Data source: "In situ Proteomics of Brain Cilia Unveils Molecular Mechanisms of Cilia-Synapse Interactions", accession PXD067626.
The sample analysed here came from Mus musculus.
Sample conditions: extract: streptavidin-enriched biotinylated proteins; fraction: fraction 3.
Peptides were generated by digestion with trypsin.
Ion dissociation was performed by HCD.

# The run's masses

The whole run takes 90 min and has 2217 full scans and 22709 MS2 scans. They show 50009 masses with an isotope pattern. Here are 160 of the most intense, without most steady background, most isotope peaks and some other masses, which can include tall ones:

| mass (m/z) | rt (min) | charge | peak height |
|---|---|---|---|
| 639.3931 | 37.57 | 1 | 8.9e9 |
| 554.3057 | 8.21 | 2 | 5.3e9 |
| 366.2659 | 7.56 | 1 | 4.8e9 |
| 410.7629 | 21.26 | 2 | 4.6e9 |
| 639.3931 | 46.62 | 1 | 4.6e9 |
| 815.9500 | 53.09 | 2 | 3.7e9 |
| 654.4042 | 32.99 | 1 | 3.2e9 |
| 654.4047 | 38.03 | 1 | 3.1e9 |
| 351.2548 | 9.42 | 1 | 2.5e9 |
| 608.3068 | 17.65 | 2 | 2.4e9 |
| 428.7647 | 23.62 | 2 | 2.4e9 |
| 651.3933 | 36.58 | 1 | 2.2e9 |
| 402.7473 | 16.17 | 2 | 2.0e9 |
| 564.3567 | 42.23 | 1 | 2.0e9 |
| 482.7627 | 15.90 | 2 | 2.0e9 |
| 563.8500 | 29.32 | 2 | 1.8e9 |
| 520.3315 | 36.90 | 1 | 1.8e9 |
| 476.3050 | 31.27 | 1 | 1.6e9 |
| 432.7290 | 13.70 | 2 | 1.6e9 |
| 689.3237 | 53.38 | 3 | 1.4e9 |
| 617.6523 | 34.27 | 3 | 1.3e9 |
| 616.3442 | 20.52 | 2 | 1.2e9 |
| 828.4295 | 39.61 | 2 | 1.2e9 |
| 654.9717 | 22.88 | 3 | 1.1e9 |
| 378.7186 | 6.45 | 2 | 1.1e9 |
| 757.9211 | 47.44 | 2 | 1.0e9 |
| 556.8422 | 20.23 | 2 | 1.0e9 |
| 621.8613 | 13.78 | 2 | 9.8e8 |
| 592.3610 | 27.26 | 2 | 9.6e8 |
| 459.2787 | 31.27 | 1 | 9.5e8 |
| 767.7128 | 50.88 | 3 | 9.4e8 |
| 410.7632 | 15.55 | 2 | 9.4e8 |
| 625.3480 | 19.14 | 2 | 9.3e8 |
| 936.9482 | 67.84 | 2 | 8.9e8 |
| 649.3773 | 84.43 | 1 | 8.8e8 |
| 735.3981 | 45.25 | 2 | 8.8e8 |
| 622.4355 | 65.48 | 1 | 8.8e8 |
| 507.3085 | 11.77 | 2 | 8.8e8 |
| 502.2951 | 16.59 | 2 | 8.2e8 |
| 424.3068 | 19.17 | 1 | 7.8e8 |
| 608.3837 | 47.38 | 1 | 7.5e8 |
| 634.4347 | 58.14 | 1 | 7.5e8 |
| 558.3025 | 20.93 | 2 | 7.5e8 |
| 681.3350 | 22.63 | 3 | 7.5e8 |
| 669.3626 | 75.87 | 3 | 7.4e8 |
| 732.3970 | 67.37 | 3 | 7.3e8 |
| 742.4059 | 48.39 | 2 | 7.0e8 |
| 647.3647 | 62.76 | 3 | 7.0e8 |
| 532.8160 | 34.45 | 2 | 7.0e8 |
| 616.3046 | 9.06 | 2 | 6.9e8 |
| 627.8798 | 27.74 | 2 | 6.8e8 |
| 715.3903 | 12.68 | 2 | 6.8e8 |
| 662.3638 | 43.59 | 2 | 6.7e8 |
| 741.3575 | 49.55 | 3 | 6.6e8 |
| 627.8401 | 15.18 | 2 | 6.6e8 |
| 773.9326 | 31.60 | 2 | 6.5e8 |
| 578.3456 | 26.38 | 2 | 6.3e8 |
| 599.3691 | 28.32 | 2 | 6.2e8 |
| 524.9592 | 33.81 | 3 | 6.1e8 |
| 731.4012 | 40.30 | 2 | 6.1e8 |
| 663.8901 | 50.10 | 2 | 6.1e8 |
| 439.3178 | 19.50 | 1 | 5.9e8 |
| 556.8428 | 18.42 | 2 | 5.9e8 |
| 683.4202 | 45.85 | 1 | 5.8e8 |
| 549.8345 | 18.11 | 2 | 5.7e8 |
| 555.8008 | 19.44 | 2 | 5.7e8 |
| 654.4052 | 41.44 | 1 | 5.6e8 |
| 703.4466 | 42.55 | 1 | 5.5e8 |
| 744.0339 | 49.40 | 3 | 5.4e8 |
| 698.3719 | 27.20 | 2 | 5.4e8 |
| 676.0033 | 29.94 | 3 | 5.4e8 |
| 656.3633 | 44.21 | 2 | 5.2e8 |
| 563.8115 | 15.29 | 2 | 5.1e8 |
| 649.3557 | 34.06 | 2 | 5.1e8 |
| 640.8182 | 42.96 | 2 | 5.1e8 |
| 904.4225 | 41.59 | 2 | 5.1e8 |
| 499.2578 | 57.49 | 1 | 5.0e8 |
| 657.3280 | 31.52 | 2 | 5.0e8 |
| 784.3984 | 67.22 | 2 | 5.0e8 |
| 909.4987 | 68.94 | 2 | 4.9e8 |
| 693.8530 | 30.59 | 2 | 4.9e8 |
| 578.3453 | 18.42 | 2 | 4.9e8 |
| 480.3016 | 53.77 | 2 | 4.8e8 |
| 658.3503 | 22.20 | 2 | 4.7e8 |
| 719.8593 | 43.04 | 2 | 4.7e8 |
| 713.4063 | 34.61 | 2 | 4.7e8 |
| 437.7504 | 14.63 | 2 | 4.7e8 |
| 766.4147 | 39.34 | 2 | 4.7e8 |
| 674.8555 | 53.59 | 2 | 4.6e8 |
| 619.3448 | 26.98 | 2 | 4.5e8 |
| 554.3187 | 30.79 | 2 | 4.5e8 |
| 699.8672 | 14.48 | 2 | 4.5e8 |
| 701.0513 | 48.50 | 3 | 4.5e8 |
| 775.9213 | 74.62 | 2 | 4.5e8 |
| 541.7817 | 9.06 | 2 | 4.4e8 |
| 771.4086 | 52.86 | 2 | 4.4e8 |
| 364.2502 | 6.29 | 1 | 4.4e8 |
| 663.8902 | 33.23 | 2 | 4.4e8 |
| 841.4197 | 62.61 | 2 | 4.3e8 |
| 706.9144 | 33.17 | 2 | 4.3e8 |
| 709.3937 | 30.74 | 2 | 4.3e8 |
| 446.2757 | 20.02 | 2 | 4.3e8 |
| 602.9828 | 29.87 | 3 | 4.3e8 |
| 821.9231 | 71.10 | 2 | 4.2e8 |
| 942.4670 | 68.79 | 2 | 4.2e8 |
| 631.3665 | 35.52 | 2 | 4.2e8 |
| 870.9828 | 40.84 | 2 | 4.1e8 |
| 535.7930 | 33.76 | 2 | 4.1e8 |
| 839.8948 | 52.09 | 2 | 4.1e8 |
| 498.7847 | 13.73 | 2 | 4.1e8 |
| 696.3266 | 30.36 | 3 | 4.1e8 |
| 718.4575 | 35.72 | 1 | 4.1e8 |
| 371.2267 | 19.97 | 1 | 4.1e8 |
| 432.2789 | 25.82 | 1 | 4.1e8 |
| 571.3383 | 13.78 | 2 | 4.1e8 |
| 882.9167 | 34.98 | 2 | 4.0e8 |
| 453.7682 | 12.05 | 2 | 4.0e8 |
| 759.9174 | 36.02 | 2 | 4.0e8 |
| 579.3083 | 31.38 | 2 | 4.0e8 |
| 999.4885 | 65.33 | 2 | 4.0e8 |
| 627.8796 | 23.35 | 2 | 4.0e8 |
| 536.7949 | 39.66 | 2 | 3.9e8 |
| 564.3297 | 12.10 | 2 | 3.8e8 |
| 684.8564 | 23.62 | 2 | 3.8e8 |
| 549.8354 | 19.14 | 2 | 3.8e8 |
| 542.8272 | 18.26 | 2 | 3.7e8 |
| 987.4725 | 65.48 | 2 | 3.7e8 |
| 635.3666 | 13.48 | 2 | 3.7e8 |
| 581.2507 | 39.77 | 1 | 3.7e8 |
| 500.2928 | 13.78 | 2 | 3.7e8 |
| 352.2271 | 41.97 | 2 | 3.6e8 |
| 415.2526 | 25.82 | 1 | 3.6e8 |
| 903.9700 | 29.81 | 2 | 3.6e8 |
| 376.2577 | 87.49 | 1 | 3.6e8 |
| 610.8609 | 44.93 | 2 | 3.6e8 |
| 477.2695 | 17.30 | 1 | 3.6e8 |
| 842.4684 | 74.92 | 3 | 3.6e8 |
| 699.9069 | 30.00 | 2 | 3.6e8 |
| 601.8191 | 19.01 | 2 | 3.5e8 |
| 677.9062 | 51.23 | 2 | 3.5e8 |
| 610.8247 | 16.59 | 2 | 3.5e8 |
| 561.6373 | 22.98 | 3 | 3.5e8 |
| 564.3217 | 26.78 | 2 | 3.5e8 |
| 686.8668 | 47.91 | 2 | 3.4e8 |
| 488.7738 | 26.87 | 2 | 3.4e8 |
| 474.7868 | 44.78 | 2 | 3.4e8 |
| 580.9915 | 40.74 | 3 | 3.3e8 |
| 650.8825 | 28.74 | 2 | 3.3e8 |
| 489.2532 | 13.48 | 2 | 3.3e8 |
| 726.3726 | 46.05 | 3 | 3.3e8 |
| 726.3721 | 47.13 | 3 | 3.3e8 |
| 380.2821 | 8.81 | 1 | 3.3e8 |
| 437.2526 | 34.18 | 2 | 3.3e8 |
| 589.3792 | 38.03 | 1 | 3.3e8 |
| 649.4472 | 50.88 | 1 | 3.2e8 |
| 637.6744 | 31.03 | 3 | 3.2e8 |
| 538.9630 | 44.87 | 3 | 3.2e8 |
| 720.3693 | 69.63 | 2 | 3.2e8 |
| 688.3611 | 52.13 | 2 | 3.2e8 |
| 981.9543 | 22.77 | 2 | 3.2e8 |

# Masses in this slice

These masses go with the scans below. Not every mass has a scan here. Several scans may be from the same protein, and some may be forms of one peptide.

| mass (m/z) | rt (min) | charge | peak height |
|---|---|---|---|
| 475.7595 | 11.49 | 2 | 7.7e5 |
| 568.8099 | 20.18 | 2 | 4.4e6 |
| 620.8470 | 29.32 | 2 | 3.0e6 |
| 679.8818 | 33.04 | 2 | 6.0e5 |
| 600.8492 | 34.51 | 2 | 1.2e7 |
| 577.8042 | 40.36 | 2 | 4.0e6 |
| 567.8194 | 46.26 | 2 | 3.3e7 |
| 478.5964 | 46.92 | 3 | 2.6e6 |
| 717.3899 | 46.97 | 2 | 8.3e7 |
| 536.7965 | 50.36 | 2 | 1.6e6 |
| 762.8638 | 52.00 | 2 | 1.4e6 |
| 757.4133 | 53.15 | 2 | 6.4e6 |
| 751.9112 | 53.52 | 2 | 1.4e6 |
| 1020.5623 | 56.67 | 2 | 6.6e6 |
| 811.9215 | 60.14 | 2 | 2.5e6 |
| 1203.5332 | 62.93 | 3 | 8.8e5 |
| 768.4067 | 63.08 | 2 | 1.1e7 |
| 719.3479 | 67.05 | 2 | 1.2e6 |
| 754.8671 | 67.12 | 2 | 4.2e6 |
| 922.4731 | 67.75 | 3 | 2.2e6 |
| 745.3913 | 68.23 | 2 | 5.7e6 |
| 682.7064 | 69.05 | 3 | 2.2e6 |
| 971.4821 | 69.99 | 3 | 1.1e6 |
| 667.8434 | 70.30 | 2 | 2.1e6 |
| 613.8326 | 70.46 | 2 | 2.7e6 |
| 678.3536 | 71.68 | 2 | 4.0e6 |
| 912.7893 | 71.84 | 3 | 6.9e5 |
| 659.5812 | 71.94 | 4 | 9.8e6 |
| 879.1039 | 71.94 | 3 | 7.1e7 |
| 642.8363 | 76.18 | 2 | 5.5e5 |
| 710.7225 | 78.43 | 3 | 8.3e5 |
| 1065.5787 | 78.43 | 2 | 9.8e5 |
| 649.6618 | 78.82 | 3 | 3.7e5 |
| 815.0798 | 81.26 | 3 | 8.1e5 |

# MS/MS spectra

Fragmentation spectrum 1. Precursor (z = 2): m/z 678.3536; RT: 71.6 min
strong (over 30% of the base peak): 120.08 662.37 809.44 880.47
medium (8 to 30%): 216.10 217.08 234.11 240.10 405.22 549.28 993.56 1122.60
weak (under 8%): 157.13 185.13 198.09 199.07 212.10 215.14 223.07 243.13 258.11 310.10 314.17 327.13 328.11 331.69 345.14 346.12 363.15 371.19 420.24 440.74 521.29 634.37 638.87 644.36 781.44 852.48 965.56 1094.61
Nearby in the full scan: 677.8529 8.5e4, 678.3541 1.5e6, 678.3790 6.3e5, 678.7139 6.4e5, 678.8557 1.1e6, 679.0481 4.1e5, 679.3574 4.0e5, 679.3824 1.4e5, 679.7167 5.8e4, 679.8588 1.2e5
Assigned peaks: 234.11 [y(2)], 363.15 [y(3)], 420.24 [b(1)], 549.28 [b(2)], 662.37 [b(3)], 809.44 [b(4)], 880.47 [b(5)], 993.56 [b(6)], 1122.60 [b(7)], 216.10 [y(2)-H2O], 217.08 [y(2)-NH3], 345.14 [y(3)-H2O], 346.12 [y(3)-NH3], 644.36 [b(3)-H2O], 521.29 [a(2)], 634.37 [a(3)], 781.44 [a(4)], 852.48 [a(5)], 965.56 [a(6)], 1094.61 [a(7)], 157.13 [internal-AL-CO], 185.13 [internal-AL], 215.14 [internal-EL-CO], 240.10 [internal-EQ-H2O], 243.13 [internal-EL], 258.11 [internal-EQ], 314.17 [internal-ALE], 371.19 [internal-LEQ], 120.08 [imm F]
Rank 1: (tmtpro)-DELFALEQS, confident, 99%

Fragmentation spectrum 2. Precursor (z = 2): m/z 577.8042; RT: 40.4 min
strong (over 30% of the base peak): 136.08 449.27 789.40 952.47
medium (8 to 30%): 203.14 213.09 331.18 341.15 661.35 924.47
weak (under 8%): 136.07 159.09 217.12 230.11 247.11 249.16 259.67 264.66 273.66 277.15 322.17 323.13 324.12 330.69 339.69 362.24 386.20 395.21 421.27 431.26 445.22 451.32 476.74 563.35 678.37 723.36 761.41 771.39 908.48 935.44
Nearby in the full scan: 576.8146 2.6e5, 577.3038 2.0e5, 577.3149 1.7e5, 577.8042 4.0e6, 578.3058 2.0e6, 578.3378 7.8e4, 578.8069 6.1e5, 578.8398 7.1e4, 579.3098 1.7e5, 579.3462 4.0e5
Assigned peaks: 203.14 [y(2)], 362.24 [b(1)], 449.27 [b(2)], 661.35 [b(4)], 789.40 [b(5)], 952.47 [b(6)], 431.26 [b(2)-H2O], 771.39 [b(5)-H2O], 935.44 [b(6)-NH3], 421.27 [a(2)], 761.41 [a(5)], 924.47 [a(6)], 213.09 [internal-PD], 249.16 [internal-YL-CO], 277.15 [internal-YL], 341.15 [internal-PDQ], 136.08 [imm Y]
Rank 1: (tmtpro)-GSPDQYLA, confident, 99%

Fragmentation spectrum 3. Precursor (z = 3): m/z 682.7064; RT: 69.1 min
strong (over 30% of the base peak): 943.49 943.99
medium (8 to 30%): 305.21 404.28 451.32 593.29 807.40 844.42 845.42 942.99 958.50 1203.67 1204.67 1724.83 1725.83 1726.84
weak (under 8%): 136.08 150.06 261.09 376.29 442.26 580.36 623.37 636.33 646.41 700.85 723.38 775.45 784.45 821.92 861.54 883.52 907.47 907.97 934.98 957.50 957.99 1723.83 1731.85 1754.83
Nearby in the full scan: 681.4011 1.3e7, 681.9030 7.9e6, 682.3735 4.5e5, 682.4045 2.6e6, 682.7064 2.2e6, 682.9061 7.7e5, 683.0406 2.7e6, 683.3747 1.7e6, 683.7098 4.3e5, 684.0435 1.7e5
Assigned peaks: 451.32 [y(1)], 580.36 [y(2)], 861.54 [y(5)], 636.33 [y(8)++], 700.85 [y(9)++], 821.92 [y(11)++], 404.28 [b(1)], 646.41 [b(3)], 775.45 [b(4)], 376.29 [a(1)], 305.21 [cleaved tag]
Rank 1: (tmtpro)-VIEEQMEPALEK(tmtpro) and a sodium ion in place of a proton (+21.982 Da), position not fixed by the fragments, possible, 40%; or anything else, possible, 60%

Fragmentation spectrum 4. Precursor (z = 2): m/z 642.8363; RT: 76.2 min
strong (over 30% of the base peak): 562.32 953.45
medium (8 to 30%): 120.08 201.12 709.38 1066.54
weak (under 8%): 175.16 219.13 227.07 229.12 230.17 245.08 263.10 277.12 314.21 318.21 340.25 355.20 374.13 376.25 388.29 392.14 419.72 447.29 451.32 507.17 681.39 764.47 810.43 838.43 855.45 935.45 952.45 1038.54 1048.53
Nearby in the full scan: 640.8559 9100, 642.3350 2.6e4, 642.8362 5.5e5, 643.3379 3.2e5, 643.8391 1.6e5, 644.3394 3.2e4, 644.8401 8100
Assigned peaks: 219.13 [y(2)], 376.25 [b(1)], 447.29 [b(2)], 562.32 [b(3)], 709.38 [b(4)], 838.43 [b(5)], 953.45 [b(6)], 1066.54 [b(7)], 201.12 [y(2)-H2O], 314.21 [y(3)-H2O], 935.45 [b(6)-H2O], 1048.53 [b(7)-H2O], 681.39 [a(4)], 810.43 [a(5)], 1038.54 [a(7)], 227.07 [internal-ED-H2O], 229.12 [internal-DL], 245.08 [internal-ED], 263.10 [internal-DF], 277.12 [internal-FE], 374.13 [internal-DFE-H2O], 392.14 [internal-DFE], 507.17 [internal-DFED], 120.08 [imm F]
Rank 1: (tmtpro)-AADFEDLLS, confident, 99%

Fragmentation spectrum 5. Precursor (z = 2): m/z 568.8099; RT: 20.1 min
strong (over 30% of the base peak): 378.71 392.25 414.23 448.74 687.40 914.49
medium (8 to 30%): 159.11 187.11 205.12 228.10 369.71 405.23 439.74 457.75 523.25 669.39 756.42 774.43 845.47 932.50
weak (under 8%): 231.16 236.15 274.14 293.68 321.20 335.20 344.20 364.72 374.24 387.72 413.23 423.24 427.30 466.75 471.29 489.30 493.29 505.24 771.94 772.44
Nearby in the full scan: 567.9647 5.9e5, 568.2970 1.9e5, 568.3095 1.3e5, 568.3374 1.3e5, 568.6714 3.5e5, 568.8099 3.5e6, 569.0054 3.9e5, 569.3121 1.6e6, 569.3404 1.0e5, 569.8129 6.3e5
Assigned peaks: 205.12 [y(2)], 392.25 [b(1)], 489.30 [b(2)], 687.40 [b(4)], 774.43 [b(5)], 845.47 [b(6)], 932.50 [b(7)], 187.11 [y(2)-H2O], 274.14 [y(3)-H2O], 471.29 [b(2)-H2O], 669.39 [b(4)-H2O], 756.42 [b(5)-H2O], 914.49 [b(7)-H2O]
Rank 1: (tmtpro)-SPPTSASVS, confident, 99%

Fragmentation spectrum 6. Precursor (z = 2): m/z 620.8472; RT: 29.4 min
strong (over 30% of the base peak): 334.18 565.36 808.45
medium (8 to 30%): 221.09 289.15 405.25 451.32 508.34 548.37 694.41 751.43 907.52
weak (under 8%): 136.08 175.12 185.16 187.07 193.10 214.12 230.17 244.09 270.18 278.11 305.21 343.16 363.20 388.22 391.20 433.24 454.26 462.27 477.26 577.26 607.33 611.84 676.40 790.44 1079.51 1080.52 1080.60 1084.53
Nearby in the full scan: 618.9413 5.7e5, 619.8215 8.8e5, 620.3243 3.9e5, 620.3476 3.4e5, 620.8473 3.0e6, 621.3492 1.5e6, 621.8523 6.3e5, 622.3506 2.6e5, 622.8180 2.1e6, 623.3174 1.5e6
Assigned peaks: 451.32 [y(1)], 508.34 [y(2)], 565.36 [y(3)], 694.41 [y(4)], 751.43 [y(5)], 808.45 [y(6)], 907.52 [y(7)], 454.26 [y(7)++], 221.09 [b(2)], 334.18 [b(3)], 433.24 [b(4)], 676.40 [y(4)-H2O], 790.44 [y(6)-H2O], 193.10 [a(2)], 405.25 [a(4)], 611.84 [parent-H2O++], 187.07 [internal-GE], 214.12 [internal-VGG], 244.09 [internal-GGE], 270.18 [internal-GLV], 343.16 [internal-VGGE], 136.08 [imm Y], 305.21 [cleaved tag]
Rank 1: YGLVGGEGGK(tmtpro), confident, 99%

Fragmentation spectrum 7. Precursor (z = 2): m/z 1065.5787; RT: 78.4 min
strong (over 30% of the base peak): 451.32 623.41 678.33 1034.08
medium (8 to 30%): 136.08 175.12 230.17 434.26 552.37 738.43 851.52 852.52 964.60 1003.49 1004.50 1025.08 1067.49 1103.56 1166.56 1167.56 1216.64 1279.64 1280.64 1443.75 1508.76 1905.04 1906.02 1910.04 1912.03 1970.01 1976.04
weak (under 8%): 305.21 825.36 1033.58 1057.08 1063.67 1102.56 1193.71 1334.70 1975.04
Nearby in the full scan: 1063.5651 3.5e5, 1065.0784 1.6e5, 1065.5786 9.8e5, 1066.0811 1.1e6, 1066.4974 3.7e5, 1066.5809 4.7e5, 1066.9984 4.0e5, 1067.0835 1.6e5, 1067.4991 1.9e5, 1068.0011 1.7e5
Assigned peaks: 451.32 [y(1)], 552.37 [y(2)], 623.41 [y(3)], 738.43 [y(4)], 851.52 [y(5)], 964.60 [y(6)], 1063.67 [y(7)], 434.26 [b(1)], 678.33 [b(3)], 825.36 [b(4)], 1067.49 [b(6)], 1166.56 [b(7)], 1279.64 [b(8)], 1003.49 [b(6)-CH4SO], 1102.56 [b(7)-CH4SO], 1443.75 [b(10)-CH4SO], 1033.58 [parent-CH4SO++], 1057.08 [parent-NH3++], 305.21 [cleaved tag], 852.52 [y(5) isotope], 1004.50 [b(6)-CH4SO isotope], 1280.64 [b(8) isotope]
Rank 1: (tmtpro)-EEDM(ox)LEVLLDATK(tmtpro), confident, 99%

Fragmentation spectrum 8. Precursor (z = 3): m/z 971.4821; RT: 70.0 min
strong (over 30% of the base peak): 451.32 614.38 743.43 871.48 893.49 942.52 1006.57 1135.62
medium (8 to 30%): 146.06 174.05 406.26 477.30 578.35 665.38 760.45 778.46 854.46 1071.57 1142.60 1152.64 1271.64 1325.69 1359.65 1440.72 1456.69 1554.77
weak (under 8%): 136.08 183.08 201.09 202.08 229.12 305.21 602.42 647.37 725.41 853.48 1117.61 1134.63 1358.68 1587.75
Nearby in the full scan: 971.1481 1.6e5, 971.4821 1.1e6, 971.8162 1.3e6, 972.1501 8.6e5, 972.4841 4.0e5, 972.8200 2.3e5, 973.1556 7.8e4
Assigned peaks: 451.32 [y(1)], 614.38 [y(2)], 743.43 [y(3)], 871.48 [y(4)], 942.52 [y(5)], 1071.57 [y(6)], 1142.60 [y(7)], 1271.64 [y(8)], 1358.68 [y(9)], 1587.75 [y(11)], 406.26 [b(1)], 477.30 [b(2)], 578.35 [b(3)], 665.38 [b(4)], 778.46 [b(5)], 893.49 [b(6)], 1006.57 [b(7)], 1135.62 [b(8)], 1325.69 [b(9)], 1440.72 [b(10)], 1554.77 [b(11)], 725.41 [y(3)-H2O], 853.48 [y(4)-H2O], 854.46 [y(4)-NH3], 647.37 [b(4)-H2O], 760.45 [b(5)-H2O], 1117.61 [b(8)-H2O], 183.08 [internal-EA-H2O], 201.09 [internal-EA], 202.08 [internal-NS], 229.12 [internal-LD], 136.08 [imm Y], 305.21 [cleaved tag]
Rank 1: (tmtpro)-TATSLDLEW(kyn)DNSEAEAQEYK(tmtpro), probable, 90%

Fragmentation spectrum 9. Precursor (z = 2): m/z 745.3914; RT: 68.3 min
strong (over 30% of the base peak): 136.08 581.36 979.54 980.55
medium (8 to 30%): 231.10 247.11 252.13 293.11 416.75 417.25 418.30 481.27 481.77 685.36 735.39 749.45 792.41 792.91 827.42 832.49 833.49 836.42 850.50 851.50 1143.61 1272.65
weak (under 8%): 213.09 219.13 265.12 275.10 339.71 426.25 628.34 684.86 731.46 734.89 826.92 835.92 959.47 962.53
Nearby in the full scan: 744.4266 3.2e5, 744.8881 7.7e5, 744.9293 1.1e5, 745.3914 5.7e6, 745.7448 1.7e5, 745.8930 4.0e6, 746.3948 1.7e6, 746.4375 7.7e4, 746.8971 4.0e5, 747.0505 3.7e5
Assigned peaks: 219.13 [y(2)], 418.30 [b(1)], 581.36 [b(2)], 749.45 [b(4)], 850.50 [b(5)], 979.54 [b(6)], 832.49 [b(5)-H2O], 213.09 [internal-TE-H2O], 231.10 [internal-TE], 265.12 [internal-EY-CO], 275.10 [internal-EY-H2O], 293.11 [internal-EY], 136.08 [imm Y]
Rank 1: (tmtpro)-LYPATEYEIS, confident, 99%

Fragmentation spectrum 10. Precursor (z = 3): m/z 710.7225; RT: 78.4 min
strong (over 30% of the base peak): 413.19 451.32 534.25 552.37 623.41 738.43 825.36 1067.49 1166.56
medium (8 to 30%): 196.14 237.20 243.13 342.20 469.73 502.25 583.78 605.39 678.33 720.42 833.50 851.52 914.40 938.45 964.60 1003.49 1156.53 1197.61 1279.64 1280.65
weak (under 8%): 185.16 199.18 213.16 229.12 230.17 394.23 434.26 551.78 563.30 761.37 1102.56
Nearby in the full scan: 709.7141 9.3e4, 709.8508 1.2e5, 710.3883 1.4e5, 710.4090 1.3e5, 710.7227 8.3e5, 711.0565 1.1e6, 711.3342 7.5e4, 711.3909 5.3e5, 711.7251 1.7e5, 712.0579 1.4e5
The same neutral mass as scan 7, at another charge and at about the same time. The peaks in common include that scan's b(7), b(8), y(1), y(2), y(3), y(4), y(5) and y(6).
Assigned peaks: 451.32 [y(1)], 552.37 [y(2)], 623.41 [y(3)], 738.43 [y(4)], 851.52 [y(5)], 964.60 [y(6)], 434.26 [b(1)], 563.30 [b(2)], 678.33 [b(3)], 825.36 [b(4)], 938.45 [b(5)], 1067.49 [b(6)], 1166.56 [b(7)], 1279.64 [b(8)], 605.39 [y(3)-H2O], 720.42 [y(4)-H2O], 833.50 [y(5)-H2O], 761.37 [b(4)-CH4SO], 1003.49 [b(6)-CH4SO], 1102.56 [b(7)-CH4SO], 185.16 [internal-VL-CO], 213.16 [internal-VL], 229.12 [internal-EV], 243.13 [internal-LE], 342.20 [internal-LEV], 1280.65 [b(8) isotope]
Rank 1: (tmtpro)-EEDM(ox)LEVLLDATK(tmtpro), confident, 99%

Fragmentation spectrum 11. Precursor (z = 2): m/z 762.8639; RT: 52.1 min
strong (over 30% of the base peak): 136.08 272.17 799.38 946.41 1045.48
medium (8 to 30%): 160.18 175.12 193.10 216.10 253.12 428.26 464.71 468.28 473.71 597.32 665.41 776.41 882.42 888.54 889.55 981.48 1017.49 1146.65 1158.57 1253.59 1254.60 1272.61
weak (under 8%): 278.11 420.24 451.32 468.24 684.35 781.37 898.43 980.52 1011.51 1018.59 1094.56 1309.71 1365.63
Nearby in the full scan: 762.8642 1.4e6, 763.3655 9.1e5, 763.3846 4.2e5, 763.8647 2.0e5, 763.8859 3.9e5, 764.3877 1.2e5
Assigned peaks: 253.12 [y(2)], 468.28 [b(1)], 597.32 [b(2)], 684.35 [b(3)], 799.38 [b(4)], 946.41 [b(5)], 1045.48 [b(6)], 1158.57 [b(7)], 1272.61 [b(9)], 781.37 [b(4)-H2O], 882.42 [b(5)-CH4SO], 981.48 [b(6)-CH4SO], 1094.56 [b(7)-CH4SO], 1254.60 [b(9)-H2O], 1017.49 [a(6)], 278.11 [internal-GGY], 136.08 [imm Y]
Rank 1: (tmtpro)-YESDM(ox)VIGGYA, confident, 99%

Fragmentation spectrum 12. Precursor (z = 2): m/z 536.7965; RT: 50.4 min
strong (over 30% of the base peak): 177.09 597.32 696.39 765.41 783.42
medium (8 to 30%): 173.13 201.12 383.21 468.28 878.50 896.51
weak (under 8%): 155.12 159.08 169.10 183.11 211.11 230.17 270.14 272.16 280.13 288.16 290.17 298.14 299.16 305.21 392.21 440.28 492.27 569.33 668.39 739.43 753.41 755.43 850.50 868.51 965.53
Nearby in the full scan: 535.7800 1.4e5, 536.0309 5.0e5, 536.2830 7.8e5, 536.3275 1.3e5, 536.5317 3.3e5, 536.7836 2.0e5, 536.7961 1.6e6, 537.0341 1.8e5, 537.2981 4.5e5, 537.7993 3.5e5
Assigned peaks: 177.09 [y(2)], 290.17 [y(3)], 468.28 [b(1)], 597.32 [b(2)], 696.39 [b(3)], 783.42 [b(4)], 896.51 [b(5)], 159.08 [y(2)-H2O], 272.16 [y(3)-H2O], 765.41 [b(4)-H2O], 878.50 [b(5)-H2O], 965.53 [b(6)-H2O], 440.28 [a(1)], 569.33 [a(2)], 668.39 [a(3)], 755.43 [a(4)], 868.51 [a(5)], 173.13 [internal-SI-CO], 183.11 [internal-SI-H2O], 201.12 [internal-SI], 270.14 [internal-SIS-H2O], 288.16 [internal-SIS], 305.21 [cleaved tag]
Rank 1: (tmtpro)-YEVSISA, confident, 98%

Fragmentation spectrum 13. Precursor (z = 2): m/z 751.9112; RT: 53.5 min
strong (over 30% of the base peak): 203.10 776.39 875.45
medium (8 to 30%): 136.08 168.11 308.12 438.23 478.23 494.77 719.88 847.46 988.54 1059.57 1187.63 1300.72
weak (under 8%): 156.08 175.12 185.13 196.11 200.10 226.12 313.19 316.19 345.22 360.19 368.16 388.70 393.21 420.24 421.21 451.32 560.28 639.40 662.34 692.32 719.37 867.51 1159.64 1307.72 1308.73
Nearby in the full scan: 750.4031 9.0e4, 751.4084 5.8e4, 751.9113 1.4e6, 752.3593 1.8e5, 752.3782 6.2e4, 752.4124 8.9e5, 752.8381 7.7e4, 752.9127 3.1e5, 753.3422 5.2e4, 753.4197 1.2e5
Assigned peaks: 203.10 [y(2)], 316.19 [y(3)], 662.34 [b(3)], 719.37 [b(4)], 776.39 [b(5)], 875.45 [b(6)], 988.54 [b(7)], 1059.57 [b(8)], 1187.63 [b(9)], 1300.72 [b(10)], 847.46 [a(6)], 1159.64 [a(9)], 185.13 [internal-IA], 200.10 [internal-AQ], 313.19 [internal-IAQ]
Rank 1: (tmtpro)-NNEGGVIAQLPS, confident, 99%

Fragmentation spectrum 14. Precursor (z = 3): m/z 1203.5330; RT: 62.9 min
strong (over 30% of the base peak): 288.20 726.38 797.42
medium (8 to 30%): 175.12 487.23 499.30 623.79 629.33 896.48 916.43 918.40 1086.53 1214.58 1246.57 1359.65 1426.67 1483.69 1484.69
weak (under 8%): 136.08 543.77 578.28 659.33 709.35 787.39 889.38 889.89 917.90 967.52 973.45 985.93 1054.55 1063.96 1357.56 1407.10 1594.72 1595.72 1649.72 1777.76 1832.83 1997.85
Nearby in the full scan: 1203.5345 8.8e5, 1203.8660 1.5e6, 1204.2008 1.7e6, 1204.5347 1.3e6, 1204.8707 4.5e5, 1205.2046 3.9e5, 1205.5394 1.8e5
Assigned peaks: 175.12 [y(1)], 288.20 [y(2)], 629.33 [y(5)], 726.38 [y(6)], 797.42 [y(7)], 896.48 [y(8)], 967.52 [y(9)], 1054.55 [y(10)], 1214.58 [y(11)], 1426.67 [y(13)], 1483.69 [y(14)], 499.30 [b(2)], 659.33 [b(3)], 787.39 [b(4)], 916.43 [b(5)], 973.45 [b(6)], 487.23 [b(6)++], 1086.53 [b(7)], 543.77 [b(7)++], 1246.57 [b(8)], 623.79 [b(8)++], 1359.65 [b(9)], 1777.76 [b(12)], 889.38 [b(12)++], 917.90 [b(13)++], 1997.85 [b(14)], 709.35 [y(6)-NH3], 1594.72 [y(15)-NH3], 136.08 [imm Y], 889.89 [b(12)++ isotope], 918.40 [b(13)++ isotope], 1484.69 [y(14) isotope], 1595.72 [y(15)-NH3 isotope]
Rank 1: (tmtpro)-GHC(cam)QEGLC(cam)IC(cam)EEGYQGPDC(cam)SAVAPPEDLR, confident, 99%

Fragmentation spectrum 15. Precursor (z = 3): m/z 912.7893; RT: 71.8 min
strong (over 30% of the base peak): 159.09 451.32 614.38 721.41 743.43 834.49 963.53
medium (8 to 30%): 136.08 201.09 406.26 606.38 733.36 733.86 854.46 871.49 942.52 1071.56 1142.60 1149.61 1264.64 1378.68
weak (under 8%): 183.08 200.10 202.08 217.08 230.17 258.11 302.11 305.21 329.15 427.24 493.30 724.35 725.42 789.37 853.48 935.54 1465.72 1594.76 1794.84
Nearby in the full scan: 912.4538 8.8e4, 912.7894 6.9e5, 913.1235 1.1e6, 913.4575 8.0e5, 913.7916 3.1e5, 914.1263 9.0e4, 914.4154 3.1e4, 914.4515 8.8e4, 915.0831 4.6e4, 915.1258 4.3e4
Against scan 8, the neutral mass is about 176.08 Da lighter. The peaks in common include that scan's b(1), y(1), y(2), y(3), y(4), y(5), y(6) and y(7). Shifted by that mass: scan 8's b(9) to 1149.61 (b(7) here), b(10) to 1264.64 (b(8) here), b(11) to 1378.68 (b(9) here).
Assigned peaks: 451.32 [y(1)], 614.38 [y(2)], 743.43 [y(3)], 871.49 [y(4)], 942.52 [y(5)], 1071.56 [y(6)], 1142.60 [y(7)], 406.26 [b(1)], 493.30 [b(2)], 606.38 [b(3)], 721.41 [b(4)], 834.49 [b(5)], 963.53 [b(6)], 1149.61 [b(7)], 1264.64 [b(8)], 1378.68 [b(9)], 1465.72 [b(10)], 1594.76 [b(11)], 1794.84 [b(13)], 725.42 [y(3)-H2O], 853.48 [y(4)-H2O], 854.46 [y(4)-NH3], 427.24 [y(4)-H2O++], 935.54 [a(6)], 183.08 [internal-EA-H2O], 200.10 [internal-AQ], 201.09 [internal-EA], 202.08 [internal-NS], 217.08 [internal-SE], 258.11 [internal-QE], 302.11 [internal-WD], 329.15 [internal-EAQ], 136.08 [imm Y], 159.09 [imm W], 305.21 [cleaved tag]
Rank 1: (tmtpro)-TSLDLEWDNSEAEAQEYK(tmtpro), confident, 99%

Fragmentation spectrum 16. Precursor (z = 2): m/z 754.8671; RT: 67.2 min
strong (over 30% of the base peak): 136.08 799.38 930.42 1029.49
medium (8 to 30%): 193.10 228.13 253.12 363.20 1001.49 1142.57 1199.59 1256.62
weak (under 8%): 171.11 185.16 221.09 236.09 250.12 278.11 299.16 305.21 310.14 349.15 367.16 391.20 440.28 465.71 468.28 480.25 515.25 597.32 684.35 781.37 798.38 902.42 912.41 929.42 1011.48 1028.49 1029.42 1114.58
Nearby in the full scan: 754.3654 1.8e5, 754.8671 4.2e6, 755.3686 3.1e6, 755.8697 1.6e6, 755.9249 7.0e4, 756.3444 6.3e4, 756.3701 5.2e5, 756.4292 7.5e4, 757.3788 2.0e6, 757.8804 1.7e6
Relative to scan 11, this peptide measures about 15.99 Da lighter. Shared peaks include scan 11's b(1), b(2), b(3), b(4) and y(2). Shifted by that mass: scan 11's b(5) to 930.42, b(6) to 1029.49, b(7) to 1142.57, b(9) to 1256.62.
Assigned peaks: 253.12 [y(2)], 310.14 [y(3)], 367.16 [y(4)], 480.25 [y(5)], 912.41 [y(9)], 468.28 [b(1)], 597.32 [b(2)], 684.35 [b(3)], 799.38 [b(4)], 930.42 [b(5)], 1029.49 [b(6)], 1142.57 [b(7)], 1199.59 [b(8)], 1256.62 [b(9)], 349.15 [y(4)-H2O], 781.37 [b(4)-H2O], 1011.48 [b(6)-H2O], 440.28 [a(1)], 902.42 [a(5)], 1001.49 [a(6)], 1114.58 [a(7)], 171.11 [internal-IG], 193.10 [internal-GY-CO], 221.09 [internal-GY], 228.13 [internal-IGG], 278.11 [internal-GGY], 391.20 [internal-IGGY], 136.08 [imm Y], 305.21 [cleaved tag]
Rank 1: (tmtpro)-YESDMVIGGYA, confident, 99%

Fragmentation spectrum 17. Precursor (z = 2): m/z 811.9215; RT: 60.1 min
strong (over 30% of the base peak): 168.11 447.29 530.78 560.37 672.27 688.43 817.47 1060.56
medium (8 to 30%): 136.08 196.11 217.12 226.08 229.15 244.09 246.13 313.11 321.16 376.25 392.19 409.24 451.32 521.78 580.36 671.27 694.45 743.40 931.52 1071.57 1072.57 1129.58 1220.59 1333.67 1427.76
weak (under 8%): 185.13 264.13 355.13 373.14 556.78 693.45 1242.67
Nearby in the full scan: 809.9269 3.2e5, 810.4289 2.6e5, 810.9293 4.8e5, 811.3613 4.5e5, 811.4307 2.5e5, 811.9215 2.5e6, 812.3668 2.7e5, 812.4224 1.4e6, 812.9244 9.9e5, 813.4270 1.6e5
Assigned peaks: 376.25 [b(1)], 447.29 [b(2)], 560.37 [b(3)], 688.43 [b(4)], 817.47 [b(5)], 931.52 [b(6)], 1060.56 [b(7)], 1220.59 [b(8)], 1333.67 [b(9)], 185.13 [internal-AL], 226.08 [internal-EN-H2O], 244.09 [internal-EN], 355.13 [internal-ENE-H2O], 373.14 [internal-ENE]
Rank 1: (tmtpro)-AALQENEC(cam)LLAS, confident, 99%

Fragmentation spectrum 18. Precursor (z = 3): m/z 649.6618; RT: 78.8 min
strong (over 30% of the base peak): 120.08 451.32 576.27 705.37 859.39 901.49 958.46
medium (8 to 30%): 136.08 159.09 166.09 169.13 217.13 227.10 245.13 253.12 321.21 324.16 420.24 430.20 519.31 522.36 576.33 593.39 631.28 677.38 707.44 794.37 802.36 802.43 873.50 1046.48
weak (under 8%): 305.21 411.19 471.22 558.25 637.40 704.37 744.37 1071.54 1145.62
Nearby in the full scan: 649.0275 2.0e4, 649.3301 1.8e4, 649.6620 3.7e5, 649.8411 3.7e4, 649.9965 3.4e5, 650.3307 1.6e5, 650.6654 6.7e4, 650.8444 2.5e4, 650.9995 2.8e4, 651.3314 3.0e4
Assigned peaks: 166.09 [y(1)], 253.12 [y(2)], 576.27 [y(5)], 802.36 [y(7)], 1046.48 [y(9)], 420.24 [b(1)], 519.31 [b(2)], 576.33 [b(3)], 705.37 [b(4)], 802.43 [b(5)], 901.49 [b(6)], 1145.62 [b(8)], 558.25 [y(5)-H2O], 677.38 [a(4)], 873.50 [a(6)], 217.13 [internal-PF-CO], 227.10 [internal-EP], 245.13 [internal-PF], 324.16 [internal-PEP], 411.19 [internal-PPES], 471.22 [internal-PFPE], 120.08 [imm F], 305.21 [cleaved tag]
Rank 1: (tmtpro)-DVGEPVPFPEPPESF, confident, 99%

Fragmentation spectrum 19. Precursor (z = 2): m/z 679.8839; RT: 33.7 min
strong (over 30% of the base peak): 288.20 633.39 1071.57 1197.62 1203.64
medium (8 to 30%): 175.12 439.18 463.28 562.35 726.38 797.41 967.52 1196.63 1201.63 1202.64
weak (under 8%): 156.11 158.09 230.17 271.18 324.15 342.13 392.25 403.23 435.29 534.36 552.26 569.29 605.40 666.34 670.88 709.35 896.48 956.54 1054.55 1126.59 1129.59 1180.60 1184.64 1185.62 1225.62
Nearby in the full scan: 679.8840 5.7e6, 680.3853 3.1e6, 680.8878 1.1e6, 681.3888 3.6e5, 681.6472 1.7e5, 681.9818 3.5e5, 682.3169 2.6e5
Compared with scan 14, the neutral mass is about 2249.82 Da lighter. The peaks in common include scan 14's y(1), y(2), y(6), y(7), y(8) and y(9).
Assigned peaks: 175.12 [y(1)], 288.20 [y(2)], 403.23 [y(3)], 726.38 [y(6)], 797.41 [y(7)], 896.48 [y(8)], 967.52 [y(9)], 392.25 [b(1)], 463.28 [b(2)], 562.35 [b(3)], 633.39 [b(4)], 956.54 [b(7)], 1071.57 [b(8)], 1184.64 [b(9)], 158.09 [y(1)-NH3], 271.18 [y(2)-NH3], 709.35 [y(6)-NH3], 435.29 [a(2)], 534.36 [a(3)], 605.40 [a(4)], 670.88 [parent-H2O++], 324.15 [internal-PPE], 342.13 [internal-PED], 439.18 [internal-PPED], 552.26 [internal-PPEDL]
Rank 1: (tmtpro)-SAVAPPEDLR, confident, 99%

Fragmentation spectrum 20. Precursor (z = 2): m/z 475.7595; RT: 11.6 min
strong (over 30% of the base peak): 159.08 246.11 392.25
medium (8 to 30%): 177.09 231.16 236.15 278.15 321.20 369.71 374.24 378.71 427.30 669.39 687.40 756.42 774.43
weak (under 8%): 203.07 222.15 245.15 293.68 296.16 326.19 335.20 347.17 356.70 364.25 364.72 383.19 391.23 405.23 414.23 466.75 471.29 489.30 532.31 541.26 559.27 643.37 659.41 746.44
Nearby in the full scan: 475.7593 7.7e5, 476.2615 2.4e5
Relative to scan 5, the neutral mass is about 186.10 Da lighter. Recurring here: scan 5's b(1), b(2), b(4) and b(5).
Assigned peaks: 177.09 [y(2)], 559.27 [y(6)], 392.25 [b(1)], 489.30 [b(2)], 687.40 [b(4)], 774.43 [b(5)], 159.08 [y(2)-H2O], 246.11 [y(3)-H2O], 541.26 [y(6)-H2O], 471.29 [b(2)-H2O], 669.39 [b(4)-H2O], 756.42 [b(5)-H2O], 364.25 [a(1)], 659.41 [a(4)], 746.44 [a(5)], 466.75 [parent-H2O++], 278.15 [internal-PPT-H2O], 296.16 [internal-PPT], 383.19 [internal-PPTS]
Rank 1: (tmtpro)-SPPTSAS, probable, 95%

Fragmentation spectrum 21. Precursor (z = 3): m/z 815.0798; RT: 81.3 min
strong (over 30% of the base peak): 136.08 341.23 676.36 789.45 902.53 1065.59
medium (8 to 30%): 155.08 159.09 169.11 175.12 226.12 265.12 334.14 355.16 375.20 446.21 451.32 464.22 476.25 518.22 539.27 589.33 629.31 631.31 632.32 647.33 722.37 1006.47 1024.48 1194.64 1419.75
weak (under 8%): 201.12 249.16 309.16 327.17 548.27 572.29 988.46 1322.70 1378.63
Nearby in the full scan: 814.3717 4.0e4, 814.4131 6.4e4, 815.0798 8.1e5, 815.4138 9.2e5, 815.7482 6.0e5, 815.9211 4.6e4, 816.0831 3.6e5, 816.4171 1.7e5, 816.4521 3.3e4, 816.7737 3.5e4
Assigned peaks: 175.12 [y(1)], 375.20 [y(3)], 476.25 [y(4)], 589.33 [y(5)], 676.36 [y(6)], 789.45 [y(7)], 902.53 [y(8)], 1065.59 [y(9)], 1194.64 [y(10)], 1322.70 [y(12)], 1419.75 [y(13)], 1024.48 [b(9)], 1378.63 [b(13)], 334.14 [b(3)-H2O], 548.27 [b(5)-H2O], 1006.47 [b(9)-H2O], 155.08 [internal-PG], 201.12 [internal-IS], 226.12 [internal-PGA], 265.12 [internal-YT], 355.16 [internal-EPGA], 518.22 [internal-PGAEY], 631.31 [internal-PGAEYI], 136.08 [imm Y]
Rank 1: TSYTLTDLEPGAEYIISITAER, confident, 99%

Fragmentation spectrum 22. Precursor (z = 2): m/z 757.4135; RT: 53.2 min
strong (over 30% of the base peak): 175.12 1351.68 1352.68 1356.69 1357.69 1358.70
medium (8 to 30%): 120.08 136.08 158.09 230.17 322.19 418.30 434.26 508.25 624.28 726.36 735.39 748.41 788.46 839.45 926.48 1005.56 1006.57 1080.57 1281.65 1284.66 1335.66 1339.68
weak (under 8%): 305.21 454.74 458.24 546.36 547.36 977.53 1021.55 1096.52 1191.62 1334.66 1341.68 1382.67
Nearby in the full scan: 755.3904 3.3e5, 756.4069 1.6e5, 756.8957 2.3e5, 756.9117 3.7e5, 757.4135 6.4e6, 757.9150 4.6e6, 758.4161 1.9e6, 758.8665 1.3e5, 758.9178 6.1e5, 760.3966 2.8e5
Assigned peaks: 175.12 [y(1)], 788.46 [y(7)], 1080.57 [y(9)], 434.26 [b(1)], 726.36 [b(3)], 839.45 [b(4)], 926.48 [b(5)], 158.09 [y(1)-NH3], 458.24 [y(4)-NH3], 1021.55 [b(6)-H2O], 748.41 [parent-H2O++], 136.08 [imm Y], 305.21 [cleaved tag]
Rank 1: (tmtpro)-EYEISLNSVR, confident, 99%

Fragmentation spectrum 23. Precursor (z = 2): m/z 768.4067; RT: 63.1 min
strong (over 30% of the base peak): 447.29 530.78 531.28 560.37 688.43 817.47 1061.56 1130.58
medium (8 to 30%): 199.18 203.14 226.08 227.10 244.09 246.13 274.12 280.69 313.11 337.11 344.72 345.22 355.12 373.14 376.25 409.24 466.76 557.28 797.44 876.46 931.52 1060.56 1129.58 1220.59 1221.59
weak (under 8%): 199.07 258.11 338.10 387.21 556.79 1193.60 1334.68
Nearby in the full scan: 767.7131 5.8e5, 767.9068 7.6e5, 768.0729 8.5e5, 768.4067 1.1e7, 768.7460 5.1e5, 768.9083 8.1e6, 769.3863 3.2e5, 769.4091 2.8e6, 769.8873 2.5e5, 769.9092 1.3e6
Relative to scan 17, the neutral mass is about 87.03 Da lighter. Recurring here: that scan's b(1), b(2), b(3), b(4), b(5), b(6), b(7) and b(8).
Assigned peaks: 203.14 [y(2)], 376.25 [b(1)], 447.29 [b(2)], 560.37 [b(3)], 688.43 [b(4)], 817.47 [b(5)], 931.52 [b(6)], 1060.56 [b(7)], 1220.59 [b(8)], 226.08 [internal-EN-H2O], 244.09 [internal-EN], 246.13 [internal-C(cam)L-CO], 258.11 [internal-QE], 274.12 [internal-C(cam)L], 355.12 [internal-ENE-H2O], 373.14 [internal-ENE], 387.21 [internal-C(cam)LL]
Rank 1: (tmtpro)-AALQENEC(cam)LLA, confident, 99%

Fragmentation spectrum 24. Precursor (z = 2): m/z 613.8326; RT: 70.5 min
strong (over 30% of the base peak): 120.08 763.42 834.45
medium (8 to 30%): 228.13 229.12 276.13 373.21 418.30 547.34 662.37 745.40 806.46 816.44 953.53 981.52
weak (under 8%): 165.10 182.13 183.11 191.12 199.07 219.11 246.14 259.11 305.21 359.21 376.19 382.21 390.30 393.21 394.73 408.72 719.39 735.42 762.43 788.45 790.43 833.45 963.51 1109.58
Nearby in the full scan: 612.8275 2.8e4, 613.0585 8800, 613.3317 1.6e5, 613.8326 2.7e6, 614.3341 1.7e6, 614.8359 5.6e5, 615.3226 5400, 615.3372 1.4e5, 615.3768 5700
Assigned peaks: 246.14 [y(2)], 393.21 [y(3)], 418.30 [b(1)], 547.34 [b(2)], 662.37 [b(3)], 763.42 [b(4)], 834.45 [b(5)], 981.52 [b(6)], 1109.58 [b(7)], 228.13 [y(2)-H2O], 229.12 [y(2)-NH3], 376.19 [y(3)-NH3], 745.40 [b(4)-H2O], 816.44 [b(5)-H2O], 963.51 [b(6)-H2O], 390.30 [a(1)], 735.42 [a(4)], 806.46 [a(5)], 953.53 [a(6)], 191.12 [internal-AF-CO], 219.11 [internal-AF], 276.13 [internal-FQ], 120.08 [imm F], 305.21 [cleaved tag]
Rank 1: (tmtpro)-LEDTAFQV, confident, 99%

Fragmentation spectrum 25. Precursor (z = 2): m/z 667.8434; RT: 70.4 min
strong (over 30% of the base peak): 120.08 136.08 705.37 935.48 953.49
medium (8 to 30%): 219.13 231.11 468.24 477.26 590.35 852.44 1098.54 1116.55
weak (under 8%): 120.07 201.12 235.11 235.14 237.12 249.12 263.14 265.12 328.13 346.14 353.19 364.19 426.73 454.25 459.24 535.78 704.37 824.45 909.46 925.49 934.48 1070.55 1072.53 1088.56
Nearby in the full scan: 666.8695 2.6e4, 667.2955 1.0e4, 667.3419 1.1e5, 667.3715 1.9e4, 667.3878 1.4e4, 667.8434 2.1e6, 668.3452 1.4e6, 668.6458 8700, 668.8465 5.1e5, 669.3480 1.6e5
Assigned peaks: 120.07 [y(1)], 219.13 [y(2)], 477.26 [b(2)], 590.35 [b(3)], 705.37 [b(4)], 852.44 [b(5)], 953.49 [b(6)], 1116.55 [b(7)], 201.12 [y(2)-H2O], 364.19 [y(3)-H2O], 935.48 [b(6)-H2O], 1098.54 [b(7)-H2O], 824.45 [a(5)], 925.49 [a(6)], 1088.56 [a(7)], 231.11 [internal-FT-H2O], 235.14 [internal-YV-CO], 237.12 [internal-TY-CO], 249.12 [internal-FT], 263.14 [internal-YV], 265.12 [internal-TY], 120.08 [imm F], 136.08 [imm Y]
Rank 1: (tmtpro)-GDLDFTYVT, confident, 99%

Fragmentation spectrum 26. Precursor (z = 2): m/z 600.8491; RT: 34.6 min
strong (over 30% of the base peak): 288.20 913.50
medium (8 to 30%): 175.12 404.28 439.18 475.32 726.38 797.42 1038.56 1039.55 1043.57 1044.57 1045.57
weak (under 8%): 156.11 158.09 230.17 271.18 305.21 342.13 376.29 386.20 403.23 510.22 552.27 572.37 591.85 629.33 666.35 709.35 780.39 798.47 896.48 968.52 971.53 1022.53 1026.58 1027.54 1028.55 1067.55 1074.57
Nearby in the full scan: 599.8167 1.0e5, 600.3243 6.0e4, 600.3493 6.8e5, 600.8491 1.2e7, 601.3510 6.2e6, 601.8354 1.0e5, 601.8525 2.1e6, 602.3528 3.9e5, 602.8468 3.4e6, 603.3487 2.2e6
Against scan 19, the neutral mass is about 158.07 Da lighter. Recurring here: that scan's y(1), y(2), y(3), y(6) and y(7). Shifted by that mass: that scan's b(3) to 404.28 (b(1) here), b(4) to 475.32 (b(2) here), b(7) to 798.47 (b(5) here), b(8) to 913.50 (b(6) here), b(9) to 1026.58 (b(7) here).
Assigned peaks: 175.12 [y(1)], 288.20 [y(2)], 403.23 [y(3)], 629.33 [y(5)], 726.38 [y(6)], 797.42 [y(7)], 404.28 [b(1)], 475.32 [b(2)], 572.37 [b(3)], 798.47 [b(5)], 913.50 [b(6)], 1026.58 [b(7)], 158.09 [y(1)-NH3], 271.18 [y(2)-NH3], 386.20 [y(3)-NH3], 709.35 [y(6)-NH3], 780.39 [y(7)-NH3], 376.29 [a(1)], 591.85 [parent-H2O++], 342.13 [internal-PED], 439.18 [internal-PPED], 552.27 [internal-PPEDL], 305.21 [cleaved tag]
Rank 1: (tmtpro)-VAPPEDLR, confident, 99%

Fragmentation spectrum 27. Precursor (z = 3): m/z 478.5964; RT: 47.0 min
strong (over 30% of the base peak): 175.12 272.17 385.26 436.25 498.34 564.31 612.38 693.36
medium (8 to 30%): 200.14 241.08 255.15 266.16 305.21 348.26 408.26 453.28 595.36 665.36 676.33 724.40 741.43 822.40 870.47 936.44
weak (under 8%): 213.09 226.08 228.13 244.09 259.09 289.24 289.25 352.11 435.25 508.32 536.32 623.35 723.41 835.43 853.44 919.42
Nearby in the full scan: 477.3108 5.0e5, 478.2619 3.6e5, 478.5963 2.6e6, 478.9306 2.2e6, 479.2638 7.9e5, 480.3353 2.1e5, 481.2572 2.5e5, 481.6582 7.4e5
Assigned peaks: 175.12 [y(1)], 272.17 [y(2)], 385.26 [y(3)], 498.34 [y(4)], 612.38 [y(5)], 741.43 [y(6)], 870.47 [y(7)], 436.25 [b(1)], 564.31 [b(2)], 693.36 [b(3)], 822.40 [b(4)], 936.44 [b(5)], 255.15 [y(2)-NH3], 595.36 [y(5)-NH3], 723.41 [y(6)-H2O], 724.40 [y(6)-NH3], 853.44 [y(7)-NH3], 676.33 [b(3)-NH3], 919.42 [b(5)-NH3], 408.26 [a(1)], 536.32 [a(2)], 665.36 [a(3)], 200.14 [internal-NI-CO], 226.08 [internal-EN-H2O], 228.13 [internal-NI], 241.08 [internal-EE-H2O], 244.09 [internal-EN], 259.09 [internal-EE], 305.21 [cleaved tag]
Rank 1: (tmtpro)-MQEENIIPR, confident, 99%

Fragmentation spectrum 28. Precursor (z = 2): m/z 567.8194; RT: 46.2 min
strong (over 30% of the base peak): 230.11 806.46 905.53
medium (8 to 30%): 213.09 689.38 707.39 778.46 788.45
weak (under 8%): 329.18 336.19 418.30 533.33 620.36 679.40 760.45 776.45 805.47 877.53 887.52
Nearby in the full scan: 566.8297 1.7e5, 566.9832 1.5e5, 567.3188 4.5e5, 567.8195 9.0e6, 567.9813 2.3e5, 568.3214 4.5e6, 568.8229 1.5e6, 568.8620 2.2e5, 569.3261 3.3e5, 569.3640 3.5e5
Assigned peaks: 230.11 [y(2)], 329.18 [y(3)], 418.30 [b(1)], 533.33 [b(2)], 620.36 [b(3)], 707.39 [b(4)], 806.46 [b(5)], 905.53 [b(6)], 213.09 [y(2)-NH3], 689.38 [b(4)-H2O], 788.45 [b(5)-H2O], 887.52 [b(6)-H2O], 679.40 [a(4)], 778.46 [a(5)], 877.53 [a(6)]
Rank 1: (tmtpro)-LDSSVVPN, confident, 99%

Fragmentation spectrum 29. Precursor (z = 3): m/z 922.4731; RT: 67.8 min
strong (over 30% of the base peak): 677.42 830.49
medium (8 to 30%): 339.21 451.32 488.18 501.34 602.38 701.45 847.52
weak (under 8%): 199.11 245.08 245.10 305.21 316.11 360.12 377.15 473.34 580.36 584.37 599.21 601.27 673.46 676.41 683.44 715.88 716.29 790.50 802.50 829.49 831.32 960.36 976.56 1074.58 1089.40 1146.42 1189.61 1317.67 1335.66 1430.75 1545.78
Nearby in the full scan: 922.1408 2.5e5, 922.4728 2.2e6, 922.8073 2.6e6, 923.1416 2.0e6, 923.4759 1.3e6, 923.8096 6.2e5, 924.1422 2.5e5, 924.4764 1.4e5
Assigned peaks: 451.32 [y(1)], 580.36 [y(2)], 677.42 [y(3)], 339.21 [y(3)++], 790.50 [y(4)], 847.52 [y(5)], 976.56 [y(6)], 1335.66 [y(9)], 501.34 [b(2)], 602.38 [b(3)], 701.45 [b(4)], 830.49 [b(5)], 1074.58 [b(7)], 1189.61 [b(8)], 1317.67 [b(9)], 1430.75 [b(10)], 1545.78 [b(11)], 584.37 [b(3)-H2O], 683.44 [b(4)-H2O], 473.34 [a(2)], 673.46 [a(4)], 802.50 [a(5)], 245.08 [internal-DE], 245.10 [internal-PM(ox)], 316.11 [internal-EEG], 360.12 [internal-PM(ox)D], 488.18 [internal-PM(ox)DQ], 601.27 [internal-PM(ox)DQL], 716.29 [internal-PM(ox)DQLD], 305.21 [cleaved tag]
Rank 1: (tmtpro)-PVTVEPM(ox)DQLDDEEGLPEK(tmtpro), probable, 95%

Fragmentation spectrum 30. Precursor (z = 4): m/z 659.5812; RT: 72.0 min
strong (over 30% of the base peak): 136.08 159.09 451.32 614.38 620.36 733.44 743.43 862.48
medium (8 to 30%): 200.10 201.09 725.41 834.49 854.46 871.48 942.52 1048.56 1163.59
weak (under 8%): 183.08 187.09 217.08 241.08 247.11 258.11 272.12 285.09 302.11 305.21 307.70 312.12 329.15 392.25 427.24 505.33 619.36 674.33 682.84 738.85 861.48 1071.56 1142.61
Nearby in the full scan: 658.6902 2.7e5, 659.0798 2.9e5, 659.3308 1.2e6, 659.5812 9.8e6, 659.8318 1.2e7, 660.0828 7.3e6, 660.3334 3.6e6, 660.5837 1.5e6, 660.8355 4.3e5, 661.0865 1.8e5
Against scan 15, this peptide measures about 101.05 Da lighter. The peaks in common include scan 15's y(1), y(2), y(3), y(4), y(5), y(6) and y(7). Moved by the same mass: that scan's b(2) to 392.25 (b(1) here), b(3) to 505.33 (b(2) here), b(4) to 620.36 (b(3) here), b(5) to 733.44 (b(4) here), b(6) to 862.48 (b(5) here).
Assigned peaks: 451.32 [y(1)], 614.38 [y(2)], 307.70 [y(2)++], 743.43 [y(3)], 871.48 [y(4)], 942.52 [y(5)], 1071.56 [y(6)], 1142.61 [y(7)], 392.25 [b(1)], 505.33 [b(2)], 620.36 [b(3)], 733.44 [b(4)], 862.48 [b(5)], 1048.56 [b(6)], 1163.59 [b(7)], 725.41 [y(3)-H2O], 854.46 [y(4)-NH3], 427.24 [y(4)-H2O++], 834.49 [a(5)], 183.08 [internal-EA-H2O], 200.10 [internal-AQ], 201.09 [internal-EA], 217.08 [internal-SE], 258.11 [internal-QE], 272.12 [internal-AEA], 302.11 [internal-WD], 329.15 [internal-EAQ], 136.08 [imm Y], 159.09 [imm W], 305.21 [cleaved tag]
Rank 1: (tmtpro)-SLDLEWDNSEAEAQEYK(tmtpro), confident, 99%

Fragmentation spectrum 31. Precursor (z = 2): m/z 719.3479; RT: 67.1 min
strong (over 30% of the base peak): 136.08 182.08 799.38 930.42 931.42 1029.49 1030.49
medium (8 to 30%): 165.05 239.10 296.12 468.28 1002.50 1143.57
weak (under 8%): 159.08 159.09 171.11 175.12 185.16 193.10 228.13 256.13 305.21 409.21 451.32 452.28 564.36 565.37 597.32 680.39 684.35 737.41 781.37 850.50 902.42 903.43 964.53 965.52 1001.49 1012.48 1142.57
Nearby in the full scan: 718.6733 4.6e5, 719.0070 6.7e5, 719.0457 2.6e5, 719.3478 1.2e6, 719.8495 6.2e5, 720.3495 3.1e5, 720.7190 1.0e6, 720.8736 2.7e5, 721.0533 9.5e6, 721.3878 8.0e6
Against scan 16, this peptide measures about 71.04 Da lighter. Shared peaks include scan 16's b(1), b(2), b(3), b(4), b(5), b(6) and b(7). Moved by the same mass: scan 16's y(2) to 182.08 (y(1) here), y(3) to 239.10 (y(2) here), y(4) to 296.12 (y(3) here), y(5) to 409.21 (y(4) here).
Assigned peaks: 182.08 [y(1)], 239.10 [y(2)], 296.12 [y(3)], 409.21 [y(4)], 468.28 [b(1)], 597.32 [b(2)], 684.35 [b(3)], 799.38 [b(4)], 930.42 [b(5)], 1029.49 [b(6)], 1142.57 [b(7)], 781.37 [b(4)-H2O], 902.42 [a(5)], 1001.49 [a(6)], 171.11 [internal-IG], 228.13 [internal-IGG], 136.08 [imm Y], 305.21 [cleaved tag]
Rank 1: (tmtpro)-YESDMVIGGY, confident, 99%

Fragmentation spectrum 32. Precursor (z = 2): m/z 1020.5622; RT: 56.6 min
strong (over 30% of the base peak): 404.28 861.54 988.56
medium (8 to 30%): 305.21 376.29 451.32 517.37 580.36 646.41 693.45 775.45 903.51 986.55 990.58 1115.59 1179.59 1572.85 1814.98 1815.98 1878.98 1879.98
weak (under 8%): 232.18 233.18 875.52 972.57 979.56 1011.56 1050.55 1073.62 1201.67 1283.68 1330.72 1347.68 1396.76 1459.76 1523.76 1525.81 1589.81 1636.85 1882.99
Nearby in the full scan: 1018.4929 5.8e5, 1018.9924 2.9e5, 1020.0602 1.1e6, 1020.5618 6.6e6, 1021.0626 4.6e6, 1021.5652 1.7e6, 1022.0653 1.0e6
Assigned peaks: 451.32 [y(1)], 580.36 [y(2)], 693.45 [y(3)], 861.54 [y(5)], 990.58 [y(6)], 1523.76 [y(10)], 1636.85 [y(11)], 404.28 [b(1)], 517.37 [b(2)], 646.41 [b(3)], 775.45 [b(4)], 903.51 [b(5)], 1050.55 [b(6)], 1179.59 [b(7)], 1347.68 [b(9)], 1589.81 [b(11)], 972.57 [y(6)-H2O], 1073.62 [y(7)-CH4SO], 1201.67 [y(8)-CH4SO], 1330.72 [y(9)-CH4SO], 1459.76 [y(10)-CH4SO], 1572.85 [y(11)-CH4SO], 986.55 [b(6)-CH4SO], 1115.59 [b(7)-CH4SO], 1283.68 [b(9)-CH4SO], 1396.76 [b(10)-CH4SO], 1525.81 [b(11)-CH4SO], 376.29 [a(1)], 875.52 [a(5)], 988.56 [parent-CH4SO++], 1011.56 [parent-H2O++], 305.21 [cleaved tag]
Rank 1: (tmtpro)-VIEEQM(ox)EPALEK(tmtpro), confident, 99%

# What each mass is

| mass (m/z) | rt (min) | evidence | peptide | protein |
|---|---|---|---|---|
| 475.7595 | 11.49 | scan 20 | (tmtpro)-SPPTSAS | Tnr |
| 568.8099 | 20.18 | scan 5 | (tmtpro)-SPPTSASVS | Tnr |
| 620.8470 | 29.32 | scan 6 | YGLVGGEGGK(tmtpro) | Tnr |
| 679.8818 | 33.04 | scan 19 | (tmtpro)-SAVAPPEDLR | Tnr |
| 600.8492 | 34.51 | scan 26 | (tmtpro)-VAPPEDLR | Tnr |
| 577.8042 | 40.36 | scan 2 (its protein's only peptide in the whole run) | (tmtpro)-GSPDQYLA | Tatdn1 (rests on one peptide) |
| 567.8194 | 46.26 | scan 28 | (tmtpro)-LDSSVVPN | Tnr |
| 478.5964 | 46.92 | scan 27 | (tmtpro)-MQEENIIPR | Lrpprc |
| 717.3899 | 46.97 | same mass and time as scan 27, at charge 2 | (tmtpro)-MQEENIIPR | Lrpprc |
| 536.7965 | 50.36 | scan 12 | (tmtpro)-YEVSISA | Tnr |
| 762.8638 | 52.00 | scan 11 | (tmtpro)-YESDM(ox)VIGGYA | Lrpprc |
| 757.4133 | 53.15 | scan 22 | (tmtpro)-EYEISLNSVR | Tnr |
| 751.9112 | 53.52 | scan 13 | (tmtpro)-NNEGGVIAQLPS | Tnr |
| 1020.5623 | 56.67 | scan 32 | (tmtpro)-VIEEQM(ox)EPALEK(tmtpro) | Lrpprc |
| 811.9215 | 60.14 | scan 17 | (tmtpro)-AALQENEC(cam)LLAS | Lrpprc |
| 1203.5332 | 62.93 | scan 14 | (tmtpro)-GHC(cam)QEGLC(cam)IC(cam)EEGYQGPDC(cam)SAVAPPEDLR | Tnr |
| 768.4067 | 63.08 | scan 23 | (tmtpro)-AALQENEC(cam)LLA | Lrpprc |
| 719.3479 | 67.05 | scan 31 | (tmtpro)-YESDMVIGGY | Lrpprc |
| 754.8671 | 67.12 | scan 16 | (tmtpro)-YESDMVIGGYA | Lrpprc |
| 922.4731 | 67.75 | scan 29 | (tmtpro)-PVTVEPM(ox)DQLDDEEGLPEK(tmtpro) | Nono |
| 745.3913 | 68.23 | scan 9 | (tmtpro)-LYPATEYEIS | Tnr |
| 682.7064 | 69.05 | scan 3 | (tmtpro)-VIEEQMEPALEK(tmtpro) + a sodium ion in place of a proton (+21.982 Da) (site open) (only a guess) | Lrpprc, if the peptide is right |
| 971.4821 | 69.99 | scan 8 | (tmtpro)-TATSLDLEW(kyn)DNSEAEAQEYK(tmtpro) | Tnr |
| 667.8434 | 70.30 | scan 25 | (tmtpro)-GDLDFTYVT | Dnajc6 |
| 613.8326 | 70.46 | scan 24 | (tmtpro)-LEDTAFQV | Lrpprc |
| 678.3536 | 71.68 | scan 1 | (tmtpro)-DELFALEQS | Fscn1 |
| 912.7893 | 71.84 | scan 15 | (tmtpro)-TSLDLEWDNSEAEAQEYK(tmtpro) | Tnr |
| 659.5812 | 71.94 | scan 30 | (tmtpro)-SLDLEWDNSEAEAQEYK(tmtpro) | Tnr |
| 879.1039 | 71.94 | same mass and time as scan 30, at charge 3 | (tmtpro)-SLDLEWDNSEAEAQEYK(tmtpro) | Tnr |
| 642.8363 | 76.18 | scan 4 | (tmtpro)-AADFEDLLS | Dnajc6 |
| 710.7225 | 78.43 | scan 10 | (tmtpro)-EEDM(ox)LEVLLDATK(tmtpro) | Tnr |
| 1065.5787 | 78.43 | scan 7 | (tmtpro)-EEDM(ox)LEVLLDATK(tmtpro) | Tnr |
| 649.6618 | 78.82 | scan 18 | (tmtpro)-DVGEPVPFPEPPESF | Lrpprc |
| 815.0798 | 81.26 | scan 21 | TSYTLTDLEPGAEYIISITAER | Tnr |

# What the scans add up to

- Scans 4 and 25: 2 peptides of Auxilin (Dnajc6, Q80TZ3). These scans cover residues 87-95 and 804-812 of its 938 residues.
- Scans 5, 6, 7, 8, 9, 10, 12, 13, 14, 15, 19, 20, 21, 22, 26, 28 and 30: 16 peptides of Tenascin-R (Tnr, Q8BYI9). These scans cover residues 305-333, 453-464, 493-501, 538-547, 570-576, 606-625, 737-758, 814-826, 906-913 and 923-937 of its 1358 residues.
- Scans 11, 16, 17, 18, 23, 24, 27, 31 and 32: 8 peptides of Leucine-rich PPR motif-containing protein, mitochondrial (Lrpprc, Q6PB66). These scans cover residues 349-356, 492-503, 704-714, 980-988, 1223-1234 and 1363-1377 of its 1392 residues. Scan 3 may belong here too.